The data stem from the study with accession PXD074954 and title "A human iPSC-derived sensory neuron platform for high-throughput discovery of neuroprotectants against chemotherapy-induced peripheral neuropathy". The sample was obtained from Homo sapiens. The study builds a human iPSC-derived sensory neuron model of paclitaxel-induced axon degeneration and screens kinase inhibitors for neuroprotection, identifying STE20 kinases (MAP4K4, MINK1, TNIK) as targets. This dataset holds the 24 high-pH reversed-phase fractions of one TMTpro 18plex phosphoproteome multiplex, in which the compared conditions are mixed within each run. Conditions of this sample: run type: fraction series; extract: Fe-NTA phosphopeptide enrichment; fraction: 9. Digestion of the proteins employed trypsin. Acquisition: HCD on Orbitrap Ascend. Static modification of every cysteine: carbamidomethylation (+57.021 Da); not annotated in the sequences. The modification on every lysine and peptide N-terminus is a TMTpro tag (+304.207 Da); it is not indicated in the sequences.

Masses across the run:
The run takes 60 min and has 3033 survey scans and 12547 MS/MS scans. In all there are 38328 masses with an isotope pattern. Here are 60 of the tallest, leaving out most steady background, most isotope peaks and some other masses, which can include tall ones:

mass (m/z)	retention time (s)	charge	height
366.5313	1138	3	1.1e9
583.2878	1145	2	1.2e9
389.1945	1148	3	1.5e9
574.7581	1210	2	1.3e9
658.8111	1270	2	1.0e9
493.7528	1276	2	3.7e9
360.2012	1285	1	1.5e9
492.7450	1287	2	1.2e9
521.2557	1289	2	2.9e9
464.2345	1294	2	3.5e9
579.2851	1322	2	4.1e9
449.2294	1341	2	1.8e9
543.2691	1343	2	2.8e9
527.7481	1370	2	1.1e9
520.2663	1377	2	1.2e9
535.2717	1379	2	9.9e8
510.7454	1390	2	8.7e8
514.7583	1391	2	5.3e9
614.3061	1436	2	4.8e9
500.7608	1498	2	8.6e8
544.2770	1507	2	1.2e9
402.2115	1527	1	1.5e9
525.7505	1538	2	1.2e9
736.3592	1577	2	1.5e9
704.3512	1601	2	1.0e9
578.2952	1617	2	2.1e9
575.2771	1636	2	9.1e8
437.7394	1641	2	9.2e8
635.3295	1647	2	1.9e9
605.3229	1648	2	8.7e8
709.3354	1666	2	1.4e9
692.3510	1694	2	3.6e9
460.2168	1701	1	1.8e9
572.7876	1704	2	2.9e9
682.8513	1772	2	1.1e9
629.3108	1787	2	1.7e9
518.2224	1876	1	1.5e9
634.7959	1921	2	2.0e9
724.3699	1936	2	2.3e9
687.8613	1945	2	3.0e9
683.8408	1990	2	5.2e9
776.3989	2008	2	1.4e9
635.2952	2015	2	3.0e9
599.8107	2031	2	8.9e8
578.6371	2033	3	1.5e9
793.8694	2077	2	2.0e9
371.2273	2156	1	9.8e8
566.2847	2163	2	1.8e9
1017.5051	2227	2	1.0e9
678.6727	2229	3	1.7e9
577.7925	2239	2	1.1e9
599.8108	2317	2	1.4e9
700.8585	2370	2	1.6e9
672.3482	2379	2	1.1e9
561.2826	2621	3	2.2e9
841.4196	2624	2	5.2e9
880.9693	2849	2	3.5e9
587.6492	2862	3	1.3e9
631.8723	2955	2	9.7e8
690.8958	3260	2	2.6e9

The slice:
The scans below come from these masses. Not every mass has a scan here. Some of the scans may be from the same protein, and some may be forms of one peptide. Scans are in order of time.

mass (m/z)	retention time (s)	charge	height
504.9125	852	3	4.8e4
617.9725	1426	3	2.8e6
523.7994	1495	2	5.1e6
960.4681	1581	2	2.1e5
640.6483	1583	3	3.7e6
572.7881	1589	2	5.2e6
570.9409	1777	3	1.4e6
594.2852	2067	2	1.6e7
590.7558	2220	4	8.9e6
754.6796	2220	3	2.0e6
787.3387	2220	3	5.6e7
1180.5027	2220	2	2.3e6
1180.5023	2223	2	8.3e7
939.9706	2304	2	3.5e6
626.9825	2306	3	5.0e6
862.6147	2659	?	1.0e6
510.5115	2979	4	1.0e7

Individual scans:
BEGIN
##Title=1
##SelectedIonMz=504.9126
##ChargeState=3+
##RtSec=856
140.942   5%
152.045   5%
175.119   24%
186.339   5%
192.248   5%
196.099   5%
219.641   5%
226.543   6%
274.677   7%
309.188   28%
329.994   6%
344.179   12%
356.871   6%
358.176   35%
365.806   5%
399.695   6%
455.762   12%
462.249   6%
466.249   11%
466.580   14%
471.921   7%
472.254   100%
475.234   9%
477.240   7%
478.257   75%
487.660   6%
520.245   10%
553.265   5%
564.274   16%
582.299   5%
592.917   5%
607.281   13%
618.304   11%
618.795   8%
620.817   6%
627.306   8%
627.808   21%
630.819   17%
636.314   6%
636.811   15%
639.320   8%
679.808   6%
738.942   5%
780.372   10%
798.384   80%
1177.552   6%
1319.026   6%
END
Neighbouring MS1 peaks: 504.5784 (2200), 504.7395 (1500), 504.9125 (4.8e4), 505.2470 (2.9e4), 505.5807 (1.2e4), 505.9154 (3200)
Assigned peaks:
- y1, 175.119
- b2++, 274.677
- b3-H3PO4++, 309.188
- b3++, 358.176
- y7++, 399.695
- precursor-H3PO4+++, 472.254
- b5++, 475.234
- y4, 477.240
- y5, 564.274
- b9-H3PO4++, 620.817
- y7-H2O, 780.372
- y7, 798.384
Best candidate: SRS[Phospho]PHSSQSR (possible, 60%)
From: Msx2-interacting protein (SPEN, Q96T58), if the peptide is right

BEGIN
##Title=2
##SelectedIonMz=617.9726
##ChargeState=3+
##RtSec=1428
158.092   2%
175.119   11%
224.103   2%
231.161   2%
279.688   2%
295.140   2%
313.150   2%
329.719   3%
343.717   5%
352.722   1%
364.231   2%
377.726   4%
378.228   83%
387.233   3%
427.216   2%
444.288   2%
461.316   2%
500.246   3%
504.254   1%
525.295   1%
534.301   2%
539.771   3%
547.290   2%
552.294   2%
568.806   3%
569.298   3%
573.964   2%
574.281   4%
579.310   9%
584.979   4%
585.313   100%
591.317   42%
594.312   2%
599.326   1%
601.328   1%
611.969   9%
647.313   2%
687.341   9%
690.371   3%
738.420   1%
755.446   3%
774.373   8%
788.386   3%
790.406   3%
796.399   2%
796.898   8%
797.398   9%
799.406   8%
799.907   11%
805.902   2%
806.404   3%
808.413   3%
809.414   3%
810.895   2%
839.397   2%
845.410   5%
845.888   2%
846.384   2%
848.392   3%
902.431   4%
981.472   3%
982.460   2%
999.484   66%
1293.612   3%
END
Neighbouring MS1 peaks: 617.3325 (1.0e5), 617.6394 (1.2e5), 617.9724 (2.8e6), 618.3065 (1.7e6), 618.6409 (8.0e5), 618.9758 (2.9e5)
Assigned peaks:
- y1-NH3, 158.092
- y1, 175.119
- b1++, 231.161
- b2++, 279.688
- int(PSQ-H2O), 295.140
- int(PSQ), 313.150
- b3++, 343.717
- b4-H3PO4++, 378.228
- b4++, 427.216
- b1, 461.316
- y10++, 500.246
- b6++, 504.254
- b8-H3PO4++, 534.301
- b7++, 539.771
- b8-H2O++, 574.281
- precursor-H3PO4+++, 585.313
- precursor-H2O+++, 611.969
- y13-H3PO4++, 647.313
- y6, 687.341
- b11-H3PO4++, 690.371
- b4-H3PO4, 755.446
- y7, 774.373
- b13-H3PO4++, 790.406
- b13++, 839.397
- y8, 845.410
- y9, 902.431
- y10-H2O, 981.472
- y10-NH3, 982.460
- y10, 999.484
- y13-H3PO4, 1293.612
Best candidate: RPQS[Phospho]PGASPSQAER (confident, 99%)
From: Msx2-interacting protein (SPEN, Q96T58)

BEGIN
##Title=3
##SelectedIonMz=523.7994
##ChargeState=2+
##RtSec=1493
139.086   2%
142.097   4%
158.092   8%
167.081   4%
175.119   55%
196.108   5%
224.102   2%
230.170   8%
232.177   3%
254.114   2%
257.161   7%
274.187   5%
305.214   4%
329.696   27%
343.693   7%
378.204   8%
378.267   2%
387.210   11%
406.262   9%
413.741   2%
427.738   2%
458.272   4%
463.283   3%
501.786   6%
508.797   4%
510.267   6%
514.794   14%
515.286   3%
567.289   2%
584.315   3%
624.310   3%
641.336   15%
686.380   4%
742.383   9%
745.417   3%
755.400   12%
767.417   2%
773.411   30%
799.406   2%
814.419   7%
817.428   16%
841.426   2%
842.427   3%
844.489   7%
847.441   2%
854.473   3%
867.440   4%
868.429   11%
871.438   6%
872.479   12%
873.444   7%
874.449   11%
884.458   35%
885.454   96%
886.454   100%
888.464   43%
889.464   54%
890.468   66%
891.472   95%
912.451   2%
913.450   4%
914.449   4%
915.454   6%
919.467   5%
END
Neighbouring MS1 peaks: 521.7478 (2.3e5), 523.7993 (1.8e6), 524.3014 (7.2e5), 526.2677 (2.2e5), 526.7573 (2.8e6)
Assigned peaks:
- y1-NH3, 158.092
- y1, 175.119
- int(GS[Dehydrated]P), 224.102
- int(S[Dehydrated]PS), 254.114
- y2-NH3, 257.161
- y2, 274.187
- cleaved tag, 305.214
- a1, 378.267
- b1, 406.262
- y4, 458.272
- b2, 463.283
- y5-NH3, 510.267
- precursor-H2O++, 514.794
- precursor-NH3++, 515.286
- y6-NH3, 567.289
- y6, 584.315
- y7-NH3, 624.310
- y7, 641.336
- b5, 686.380
- a6, 745.417
- b6-H2O, 755.400
- b6, 773.411
- a7, 844.489
- b7-H2O, 854.473
- b7, 872.479
Best candidate: TGGS[Dehydrated]PSVR (probable, 85%)
From: Msx2-interacting protein (SPEN, Q96T58)

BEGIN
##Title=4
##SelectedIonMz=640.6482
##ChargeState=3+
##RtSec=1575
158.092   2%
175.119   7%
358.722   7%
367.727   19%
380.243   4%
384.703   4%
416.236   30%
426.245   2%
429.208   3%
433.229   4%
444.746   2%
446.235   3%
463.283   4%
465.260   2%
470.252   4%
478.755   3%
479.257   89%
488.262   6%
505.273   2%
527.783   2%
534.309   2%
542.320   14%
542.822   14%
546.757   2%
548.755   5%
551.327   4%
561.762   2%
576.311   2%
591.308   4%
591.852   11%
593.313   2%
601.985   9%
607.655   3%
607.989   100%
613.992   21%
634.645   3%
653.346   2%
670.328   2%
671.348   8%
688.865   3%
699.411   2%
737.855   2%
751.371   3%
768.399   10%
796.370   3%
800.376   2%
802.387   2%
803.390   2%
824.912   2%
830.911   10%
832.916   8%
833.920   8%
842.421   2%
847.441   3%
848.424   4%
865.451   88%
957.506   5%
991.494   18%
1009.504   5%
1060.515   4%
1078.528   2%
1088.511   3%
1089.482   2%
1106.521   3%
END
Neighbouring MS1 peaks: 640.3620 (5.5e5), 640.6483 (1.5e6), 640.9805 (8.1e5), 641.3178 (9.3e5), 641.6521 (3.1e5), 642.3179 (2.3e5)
Assigned peaks:
- y1-NH3, 158.092
- y1, 175.119
- b4++, 358.722
- y8++, 384.703
- b5++, 416.236
- y4-NH3, 429.208
- y9++, 433.229
- b6++, 444.746
- y4, 446.235
- b2, 463.283
- b7-H3PO4++, 479.257
- b8-H3PO4++, 527.783
- b3-H2O, 542.320
- b9-H3PO4++, 576.311
- precursor-H3PO4+++, 607.989
- precursor-H2O+++, 634.645
- y7, 671.348
- b12-H3PO4++, 688.865
- b4-NH3, 699.411
- b12++, 737.855
- y8-NH3, 751.371
- y8, 768.399
- y9-H2O, 847.441
- y9-NH3, 848.424
- y9, 865.451
- b7-H3PO4, 957.506
- y11-H3PO4, 991.494
- y12-H3PO4, 1106.521
Best candidate: GTPRN[Deamidated]GS[Phospho]PPPGAPSSR (probable, 85%)
From: TSC22 domain family protein 4 (TSC22D4, Q9Y3Q8)

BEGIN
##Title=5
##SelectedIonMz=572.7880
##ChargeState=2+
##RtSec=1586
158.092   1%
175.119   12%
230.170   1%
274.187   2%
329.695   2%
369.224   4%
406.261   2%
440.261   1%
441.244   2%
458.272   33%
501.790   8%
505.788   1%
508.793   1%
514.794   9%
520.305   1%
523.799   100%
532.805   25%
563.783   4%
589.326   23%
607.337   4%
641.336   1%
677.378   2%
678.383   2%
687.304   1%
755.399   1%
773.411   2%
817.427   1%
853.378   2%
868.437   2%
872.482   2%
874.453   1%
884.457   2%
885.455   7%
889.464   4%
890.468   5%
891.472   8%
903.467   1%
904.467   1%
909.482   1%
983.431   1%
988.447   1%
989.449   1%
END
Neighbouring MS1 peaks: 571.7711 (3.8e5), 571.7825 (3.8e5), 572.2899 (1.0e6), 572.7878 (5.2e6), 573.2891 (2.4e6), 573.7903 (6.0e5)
Against scan 3, the neutral mass is about 97.98 Da heavier. The peaks in common include that scan's b1, y1, y2 and y4.
Assigned peaks:
- y1-NH3, 158.092
- y1, 175.119
- y2, 274.187
- b1, 406.261
- y4-H2O, 440.261
- y4-NH3, 441.244
- y4, 458.272
- b3, 520.305
- precursor-H3PO4++, 523.799
- precursor-H2O++, 563.783
- b4-H3PO4, 589.326
- y7-H3PO4, 641.336
- b4, 687.304
- b6-H3PO4, 773.411
- b6-H2O, 853.378
- b7-H3PO4, 872.482
Best candidate: TGGS[Phospho]PSVR (confident, 99%)
From: Msx2-interacting protein (SPEN, Q96T58)

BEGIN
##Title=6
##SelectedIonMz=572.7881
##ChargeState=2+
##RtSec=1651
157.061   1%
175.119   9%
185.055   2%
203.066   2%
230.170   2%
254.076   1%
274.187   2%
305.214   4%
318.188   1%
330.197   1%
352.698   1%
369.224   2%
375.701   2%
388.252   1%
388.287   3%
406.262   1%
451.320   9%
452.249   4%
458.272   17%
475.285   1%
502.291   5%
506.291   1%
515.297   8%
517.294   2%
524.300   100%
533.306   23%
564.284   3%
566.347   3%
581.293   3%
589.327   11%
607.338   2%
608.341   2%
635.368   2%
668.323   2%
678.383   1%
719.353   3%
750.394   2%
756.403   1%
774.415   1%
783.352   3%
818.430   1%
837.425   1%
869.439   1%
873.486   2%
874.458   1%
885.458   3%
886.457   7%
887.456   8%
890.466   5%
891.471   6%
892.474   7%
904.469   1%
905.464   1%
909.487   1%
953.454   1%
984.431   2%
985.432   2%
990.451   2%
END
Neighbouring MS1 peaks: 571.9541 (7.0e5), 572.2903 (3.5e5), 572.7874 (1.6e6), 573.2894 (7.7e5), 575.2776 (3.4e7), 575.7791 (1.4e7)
Same precursor as scan 5. Recurring here: scan 5's b1, y1, y2 and y4.
Assigned peaks:
- y1, 175.119
- y2, 274.187
- cleaved tag, 305.214
- b1, 406.262
- y4, 458.272
- b3-H2O, 502.291
- precursor-NH3++, 564.284
- b4-H3PO4, 589.327
Best candidate: TGGS[Phospho]PSVR (likely, 80%); alternatively T[Phospho]GGSPSVR (unlikely, 10%); alternatively TGGSPS[Phospho]VR (unlikely, 10%)
Too few site-determining ions to place the modification firmly.
From: Msx2-interacting protein (SPEN, Q96T58)

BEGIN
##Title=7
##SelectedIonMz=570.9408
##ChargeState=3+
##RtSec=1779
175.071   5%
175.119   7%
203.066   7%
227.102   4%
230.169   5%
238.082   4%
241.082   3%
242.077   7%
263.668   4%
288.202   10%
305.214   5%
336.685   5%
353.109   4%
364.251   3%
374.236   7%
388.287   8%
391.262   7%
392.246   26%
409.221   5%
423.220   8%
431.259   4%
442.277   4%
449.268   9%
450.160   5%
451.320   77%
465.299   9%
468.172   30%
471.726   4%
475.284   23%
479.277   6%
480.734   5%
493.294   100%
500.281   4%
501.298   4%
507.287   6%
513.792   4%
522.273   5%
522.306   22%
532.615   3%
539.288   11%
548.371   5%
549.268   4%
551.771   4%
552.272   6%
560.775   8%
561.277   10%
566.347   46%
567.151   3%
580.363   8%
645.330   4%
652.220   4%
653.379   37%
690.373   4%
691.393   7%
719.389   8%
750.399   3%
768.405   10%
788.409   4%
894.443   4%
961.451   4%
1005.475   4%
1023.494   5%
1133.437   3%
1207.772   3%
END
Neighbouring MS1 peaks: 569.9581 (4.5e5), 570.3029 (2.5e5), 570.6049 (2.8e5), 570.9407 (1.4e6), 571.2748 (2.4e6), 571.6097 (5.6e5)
Assigned peaks:
- int(DS-CO), 175.071
- int(DS), 203.066
- int(PE), 227.102
- cleaved tag, 305.214
- a1, 364.251
- b1, 392.246
- y1, 451.320
- a2, 465.299
- b2-H2O, 475.284
- b2, 493.294
- y8-H3PO4++, 560.775
- y8-H3PO4++ 13C, 561.277
- y2, 566.347
- y3, 653.379
- a4, 691.393
- b4, 719.389
- y4-H2O, 750.399
- y4, 768.405
- b5-H3PO4, 788.409
- y6-H3PO4, 894.443
- y7-H3PO4, 1023.494
Best candidate: STPES[Phospho]GDSDK (confident, 99%)
From: OTU domain-containing protein 7B (OTUD7B, Q6GQQ9)

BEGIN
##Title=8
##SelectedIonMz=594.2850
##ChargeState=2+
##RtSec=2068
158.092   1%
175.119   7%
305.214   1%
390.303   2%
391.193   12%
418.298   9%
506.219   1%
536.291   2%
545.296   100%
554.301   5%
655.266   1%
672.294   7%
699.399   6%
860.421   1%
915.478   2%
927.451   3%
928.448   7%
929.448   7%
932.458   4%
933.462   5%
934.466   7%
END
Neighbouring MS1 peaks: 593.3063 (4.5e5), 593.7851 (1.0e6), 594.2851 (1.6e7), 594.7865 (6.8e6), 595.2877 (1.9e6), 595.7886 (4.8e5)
Assigned peaks:
- y1-NH3, 158.092
- y1, 175.119
- cleaved tag, 305.214
- a1, 390.303
- y3, 391.193
- b1, 418.298
- y4, 506.219
- precursor-H3PO4++, 545.296
- y6-H3PO4, 672.294
- b4-H3PO4, 699.399
- b6-H3PO4, 915.478
Best candidate: LPS[Phospho]DSER (confident, 99%)
From: Msx2-interacting protein (SPEN, Q96T58)

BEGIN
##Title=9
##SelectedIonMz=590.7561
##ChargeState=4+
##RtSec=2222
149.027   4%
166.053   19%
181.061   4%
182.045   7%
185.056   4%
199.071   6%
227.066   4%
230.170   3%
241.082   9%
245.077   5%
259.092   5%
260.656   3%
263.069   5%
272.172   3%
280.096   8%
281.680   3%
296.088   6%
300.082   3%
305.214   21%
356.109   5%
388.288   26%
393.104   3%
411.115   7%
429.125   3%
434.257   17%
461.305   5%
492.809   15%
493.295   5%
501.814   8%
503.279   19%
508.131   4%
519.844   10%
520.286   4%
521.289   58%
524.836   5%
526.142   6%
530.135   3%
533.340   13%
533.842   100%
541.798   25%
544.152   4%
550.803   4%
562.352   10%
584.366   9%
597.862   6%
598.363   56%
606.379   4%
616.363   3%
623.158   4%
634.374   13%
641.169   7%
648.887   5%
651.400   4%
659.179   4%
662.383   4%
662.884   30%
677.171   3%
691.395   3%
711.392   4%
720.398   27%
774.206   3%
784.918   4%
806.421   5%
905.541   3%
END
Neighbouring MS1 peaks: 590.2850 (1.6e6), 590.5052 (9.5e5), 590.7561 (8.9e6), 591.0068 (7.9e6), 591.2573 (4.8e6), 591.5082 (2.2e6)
Assigned peaks:
- y1, 166.053
- int(ED-H2O), 227.066
- int(EE-H2O), 241.082
- int(ED), 245.077
- int(EE), 259.092
- y2-NH3, 263.069
- y2, 280.096
- cleaved tag, 305.214
- b1, 434.257
- a2, 493.295
- b2-H2O, 503.279
- b2, 521.289
- b4-H2O++, 524.836
- b4++, 533.842
- int(KE), 562.352
- b5++, 598.363
- a3, 606.379
- b3-H2O, 616.363
- b3, 634.374
- b6++, 662.884
- int(KEE), 691.395
- b7-H2O++, 711.392
- b7++, 720.398
- b8++, 784.918
- int(KEED), 806.421
Best candidate: ESLKEEDES[Phospho]DDDNM[Oxidation] (confident, 99%)
From: Proteasome subunit alpha type-3 (PSMA3, P25788)

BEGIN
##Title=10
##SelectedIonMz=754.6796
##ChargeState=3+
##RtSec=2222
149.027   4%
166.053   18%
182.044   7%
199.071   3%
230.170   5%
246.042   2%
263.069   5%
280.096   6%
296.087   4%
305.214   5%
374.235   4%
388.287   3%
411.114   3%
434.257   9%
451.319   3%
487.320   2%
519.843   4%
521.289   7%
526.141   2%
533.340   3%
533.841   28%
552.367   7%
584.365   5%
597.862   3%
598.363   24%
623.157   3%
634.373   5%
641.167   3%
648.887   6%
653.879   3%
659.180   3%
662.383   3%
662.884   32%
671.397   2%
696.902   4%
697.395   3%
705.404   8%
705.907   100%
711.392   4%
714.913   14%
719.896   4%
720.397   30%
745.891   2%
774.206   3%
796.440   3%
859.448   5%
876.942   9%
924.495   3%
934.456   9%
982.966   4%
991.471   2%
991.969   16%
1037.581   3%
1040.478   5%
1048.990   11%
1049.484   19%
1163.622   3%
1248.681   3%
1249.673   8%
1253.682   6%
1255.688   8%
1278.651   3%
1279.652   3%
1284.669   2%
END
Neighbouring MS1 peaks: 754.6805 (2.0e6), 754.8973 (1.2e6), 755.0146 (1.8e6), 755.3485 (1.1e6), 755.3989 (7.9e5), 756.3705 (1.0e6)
Compared with scan 9, the neutral mass is about 97.98 Da lighter. Shared peaks include scan 9's b2, b3, b4++, b5++, b6++, b7++, y1 and y2.
Assigned peaks:
- y1, 166.053
- int(ES[Dehydrated]), 199.071
- y2-NH3, 263.069
- y2, 280.096
- cleaved tag, 305.214
- b1, 434.257
- b2, 521.289
- b4++, 533.841
- b5++, 598.363
- b3, 634.373
- b6-H2O++, 653.879
- b6++, 662.884
- b7-H2O++, 711.392
- b7++, 720.397
- b10++, 876.942
- b11++, 934.456
- b12-H2O++, 982.966
- b12++, 991.969
- b13-NH3++, 1040.478
- b13++, 1048.990
- b13++ 13C, 1049.484
Best candidate: ESLKEEDES[Dehydrated]DDDNM[Oxidation] (likely, 70%); alternatively ESLKEE[Dehydrated]DESDDDNM[Oxidation] (unlikely, 5%); alternatively ESLKEEDE[Dehydrated]SDDDNM[Oxidation] (unlikely, 5%)
Too few site-determining ions to place the modification firmly.
From: Proteasome subunit alpha type-3 (PSMA3, P25788), if the peptide is right

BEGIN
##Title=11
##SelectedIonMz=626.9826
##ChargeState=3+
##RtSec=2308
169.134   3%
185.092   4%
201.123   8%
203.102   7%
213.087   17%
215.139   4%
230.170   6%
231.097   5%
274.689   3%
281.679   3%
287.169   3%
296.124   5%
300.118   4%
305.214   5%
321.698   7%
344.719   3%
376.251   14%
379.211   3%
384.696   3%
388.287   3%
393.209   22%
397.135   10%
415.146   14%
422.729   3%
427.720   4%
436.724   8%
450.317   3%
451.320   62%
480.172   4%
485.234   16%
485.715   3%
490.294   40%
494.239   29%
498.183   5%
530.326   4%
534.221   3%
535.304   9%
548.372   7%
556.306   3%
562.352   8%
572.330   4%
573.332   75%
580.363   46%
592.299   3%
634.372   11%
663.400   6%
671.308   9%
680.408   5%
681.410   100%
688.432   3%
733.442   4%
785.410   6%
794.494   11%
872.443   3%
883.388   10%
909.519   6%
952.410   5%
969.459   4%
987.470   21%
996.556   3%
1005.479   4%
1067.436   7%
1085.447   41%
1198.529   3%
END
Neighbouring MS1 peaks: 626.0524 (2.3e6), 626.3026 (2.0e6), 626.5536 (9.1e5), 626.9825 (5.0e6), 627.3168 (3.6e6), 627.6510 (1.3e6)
Assigned peaks:
- int(PD-CO), 185.092
- int(TE-CO), 203.102
- int(PD), 213.087
- int(IT), 215.139
- int(TE), 231.097
- y2-H2O++, 281.679
- int(PDS), 300.118
- cleaved tag, 305.214
- b1, 376.251
- int(PDSD), 415.146
- y1, 451.320
- b2, 490.294
- y2-H2O, 562.352
- b3-H3PO4, 573.332
- y2, 580.363
- y3-H2O, 663.400
- b3, 671.308
- y3, 681.410
- b5-H3PO4, 785.410
- y4, 794.494
- b6-H3PO4, 872.443
- b5, 883.388
- y5, 909.519
- b6-H2O, 952.410
- b7-H3PO4, 987.470
- y6, 996.556
- b7-H2O, 1067.436
- b7, 1085.447
- b8, 1198.529
Best candidate: ANT[Phospho]PDSDITEK (confident, 99%)
From: SWI/SNF-related matrix-associated actin-dependent regulator of chromatin subfamily A containing DEAD/H box 1 (SMARCAD1, Q9H4L7)

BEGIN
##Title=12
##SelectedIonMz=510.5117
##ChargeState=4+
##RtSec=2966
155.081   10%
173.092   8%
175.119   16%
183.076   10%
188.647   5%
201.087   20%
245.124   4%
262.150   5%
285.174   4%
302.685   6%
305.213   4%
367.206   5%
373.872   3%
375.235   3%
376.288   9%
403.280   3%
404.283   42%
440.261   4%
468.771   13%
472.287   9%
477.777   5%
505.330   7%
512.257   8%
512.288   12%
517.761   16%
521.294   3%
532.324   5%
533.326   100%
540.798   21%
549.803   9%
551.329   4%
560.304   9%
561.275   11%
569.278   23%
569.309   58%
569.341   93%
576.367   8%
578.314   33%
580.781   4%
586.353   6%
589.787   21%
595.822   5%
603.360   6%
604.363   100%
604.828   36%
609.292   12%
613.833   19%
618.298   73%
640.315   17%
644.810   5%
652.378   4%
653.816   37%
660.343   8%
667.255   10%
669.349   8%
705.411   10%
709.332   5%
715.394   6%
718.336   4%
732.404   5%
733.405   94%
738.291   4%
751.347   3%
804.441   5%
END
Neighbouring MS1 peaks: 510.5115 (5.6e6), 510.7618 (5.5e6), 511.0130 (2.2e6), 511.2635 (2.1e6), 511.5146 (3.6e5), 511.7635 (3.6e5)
Assigned peaks:
- int(EA-CO), 173.092
- y1, 175.119
- int(EA-H2O), 183.076
- int(EA), 201.087
- y2-NH3, 245.124
- y2, 262.150
- y5++, 285.174
- cleaved tag, 305.213
- y3, 375.235
- a1, 376.288
- b1, 404.283
- y8-H3PO4++, 440.261
- y9-H3PO4++, 468.771
- y4, 472.287
- a2, 505.330
- y10-H3PO4++, 512.288
- y9++, 517.761
- b2, 533.326
- y11-H3PO4++, 540.798
- y5-H2O, 551.329
- y10++, 561.275
- y12-H3PO4++, 569.309
- y5, 569.341
- a3, 576.367
- y11-H2O++, 580.781
- b3-H2O, 586.353
- y11++, 589.787
- b3, 604.363
- y13-H3PO4++, 604.828
- y12-H2O++, 609.292
- y12++, 618.298
- y13-H2O++, 644.810
- y6-H3PO4, 652.378
- y13++, 653.816
- y14-H3PO4++, 669.349
- a4, 705.411
- y14-H2O++, 709.332
- b4-H2O, 715.394
- y14++, 718.336
- b4, 733.405
- b5, 804.441
Best candidate: VEAEAGGSGART[Phospho]PPLSR (confident, 99%)
From: TSC22 domain family protein 4 (TSC22D4, Q9Y3Q8)

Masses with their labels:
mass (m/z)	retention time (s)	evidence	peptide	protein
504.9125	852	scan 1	SRS[Phospho]PHSSQSR (uncertain)	SPEN, if the peptide is right
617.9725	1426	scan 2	RPQS[Phospho]PGASPSQAER	SPEN
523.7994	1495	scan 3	TGGS[Dehydrated]PSVR	SPEN
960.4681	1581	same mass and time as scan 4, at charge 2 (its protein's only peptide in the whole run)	GTPRN[Deamidated]GS[Phospho]PPPGAPSSR	TSC22D4 (rests on one peptide)
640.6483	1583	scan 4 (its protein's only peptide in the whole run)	GTPRN[Deamidated]GS[Phospho]PPPGAPSSR	TSC22D4 (rests on one peptide)
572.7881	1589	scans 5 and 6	TGGS[Phospho]PSVR	SPEN
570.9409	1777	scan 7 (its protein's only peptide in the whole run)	STPES[Phospho]GDSDK	OTUD7B (rests on one peptide)
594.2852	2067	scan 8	LPS[Phospho]DSER	SPEN
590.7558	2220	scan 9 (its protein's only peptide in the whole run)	ESLKEEDES[Phospho]DDDNM[Oxidation]	PSMA3 (rests on one peptide)
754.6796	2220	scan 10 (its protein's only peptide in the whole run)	ESLKEEDES[Dehydrated]DDDNM[Oxidation] (uncertain)	PSMA3, if the peptide is right (rests on one peptide)
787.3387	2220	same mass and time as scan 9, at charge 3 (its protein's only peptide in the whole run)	ESLKEEDES[Phospho]DDDNM[Oxidation]	PSMA3 (rests on one peptide)
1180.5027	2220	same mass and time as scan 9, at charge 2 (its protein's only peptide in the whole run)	ESLKEEDES[Phospho]DDDNM[Oxidation]	PSMA3 (rests on one peptide)
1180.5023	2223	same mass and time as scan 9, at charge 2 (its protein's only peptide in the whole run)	ESLKEEDES[Phospho]DDDNM[Oxidation]	PSMA3 (rests on one peptide)
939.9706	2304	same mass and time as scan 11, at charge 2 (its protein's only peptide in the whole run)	ANT[Phospho]PDSDITEK	SMARCAD1 (rests on one peptide)
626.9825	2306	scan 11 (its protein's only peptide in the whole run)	ANT[Phospho]PDSDITEK	SMARCAD1 (rests on one peptide)
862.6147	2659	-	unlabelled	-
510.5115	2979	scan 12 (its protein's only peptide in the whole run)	VEAEAGGSGART[Phospho]PPLSR	TSC22D4 (rests on one peptide)

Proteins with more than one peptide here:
- Scans 2, 3, 5, 6 and 8: 3 peptides of Msx2-interacting protein (SPEN, Q96T58). These scans cover residues 733-753 and 1258-1265 of its 3664 residues. Scan 1 may belong here too.
- Scans 4 and 12: 2 peptides of TSC22 domain family protein 4 (TSC22D4, Q9Y3Q8). These scans cover residues 56-71 and 218-234 of its 395 residues.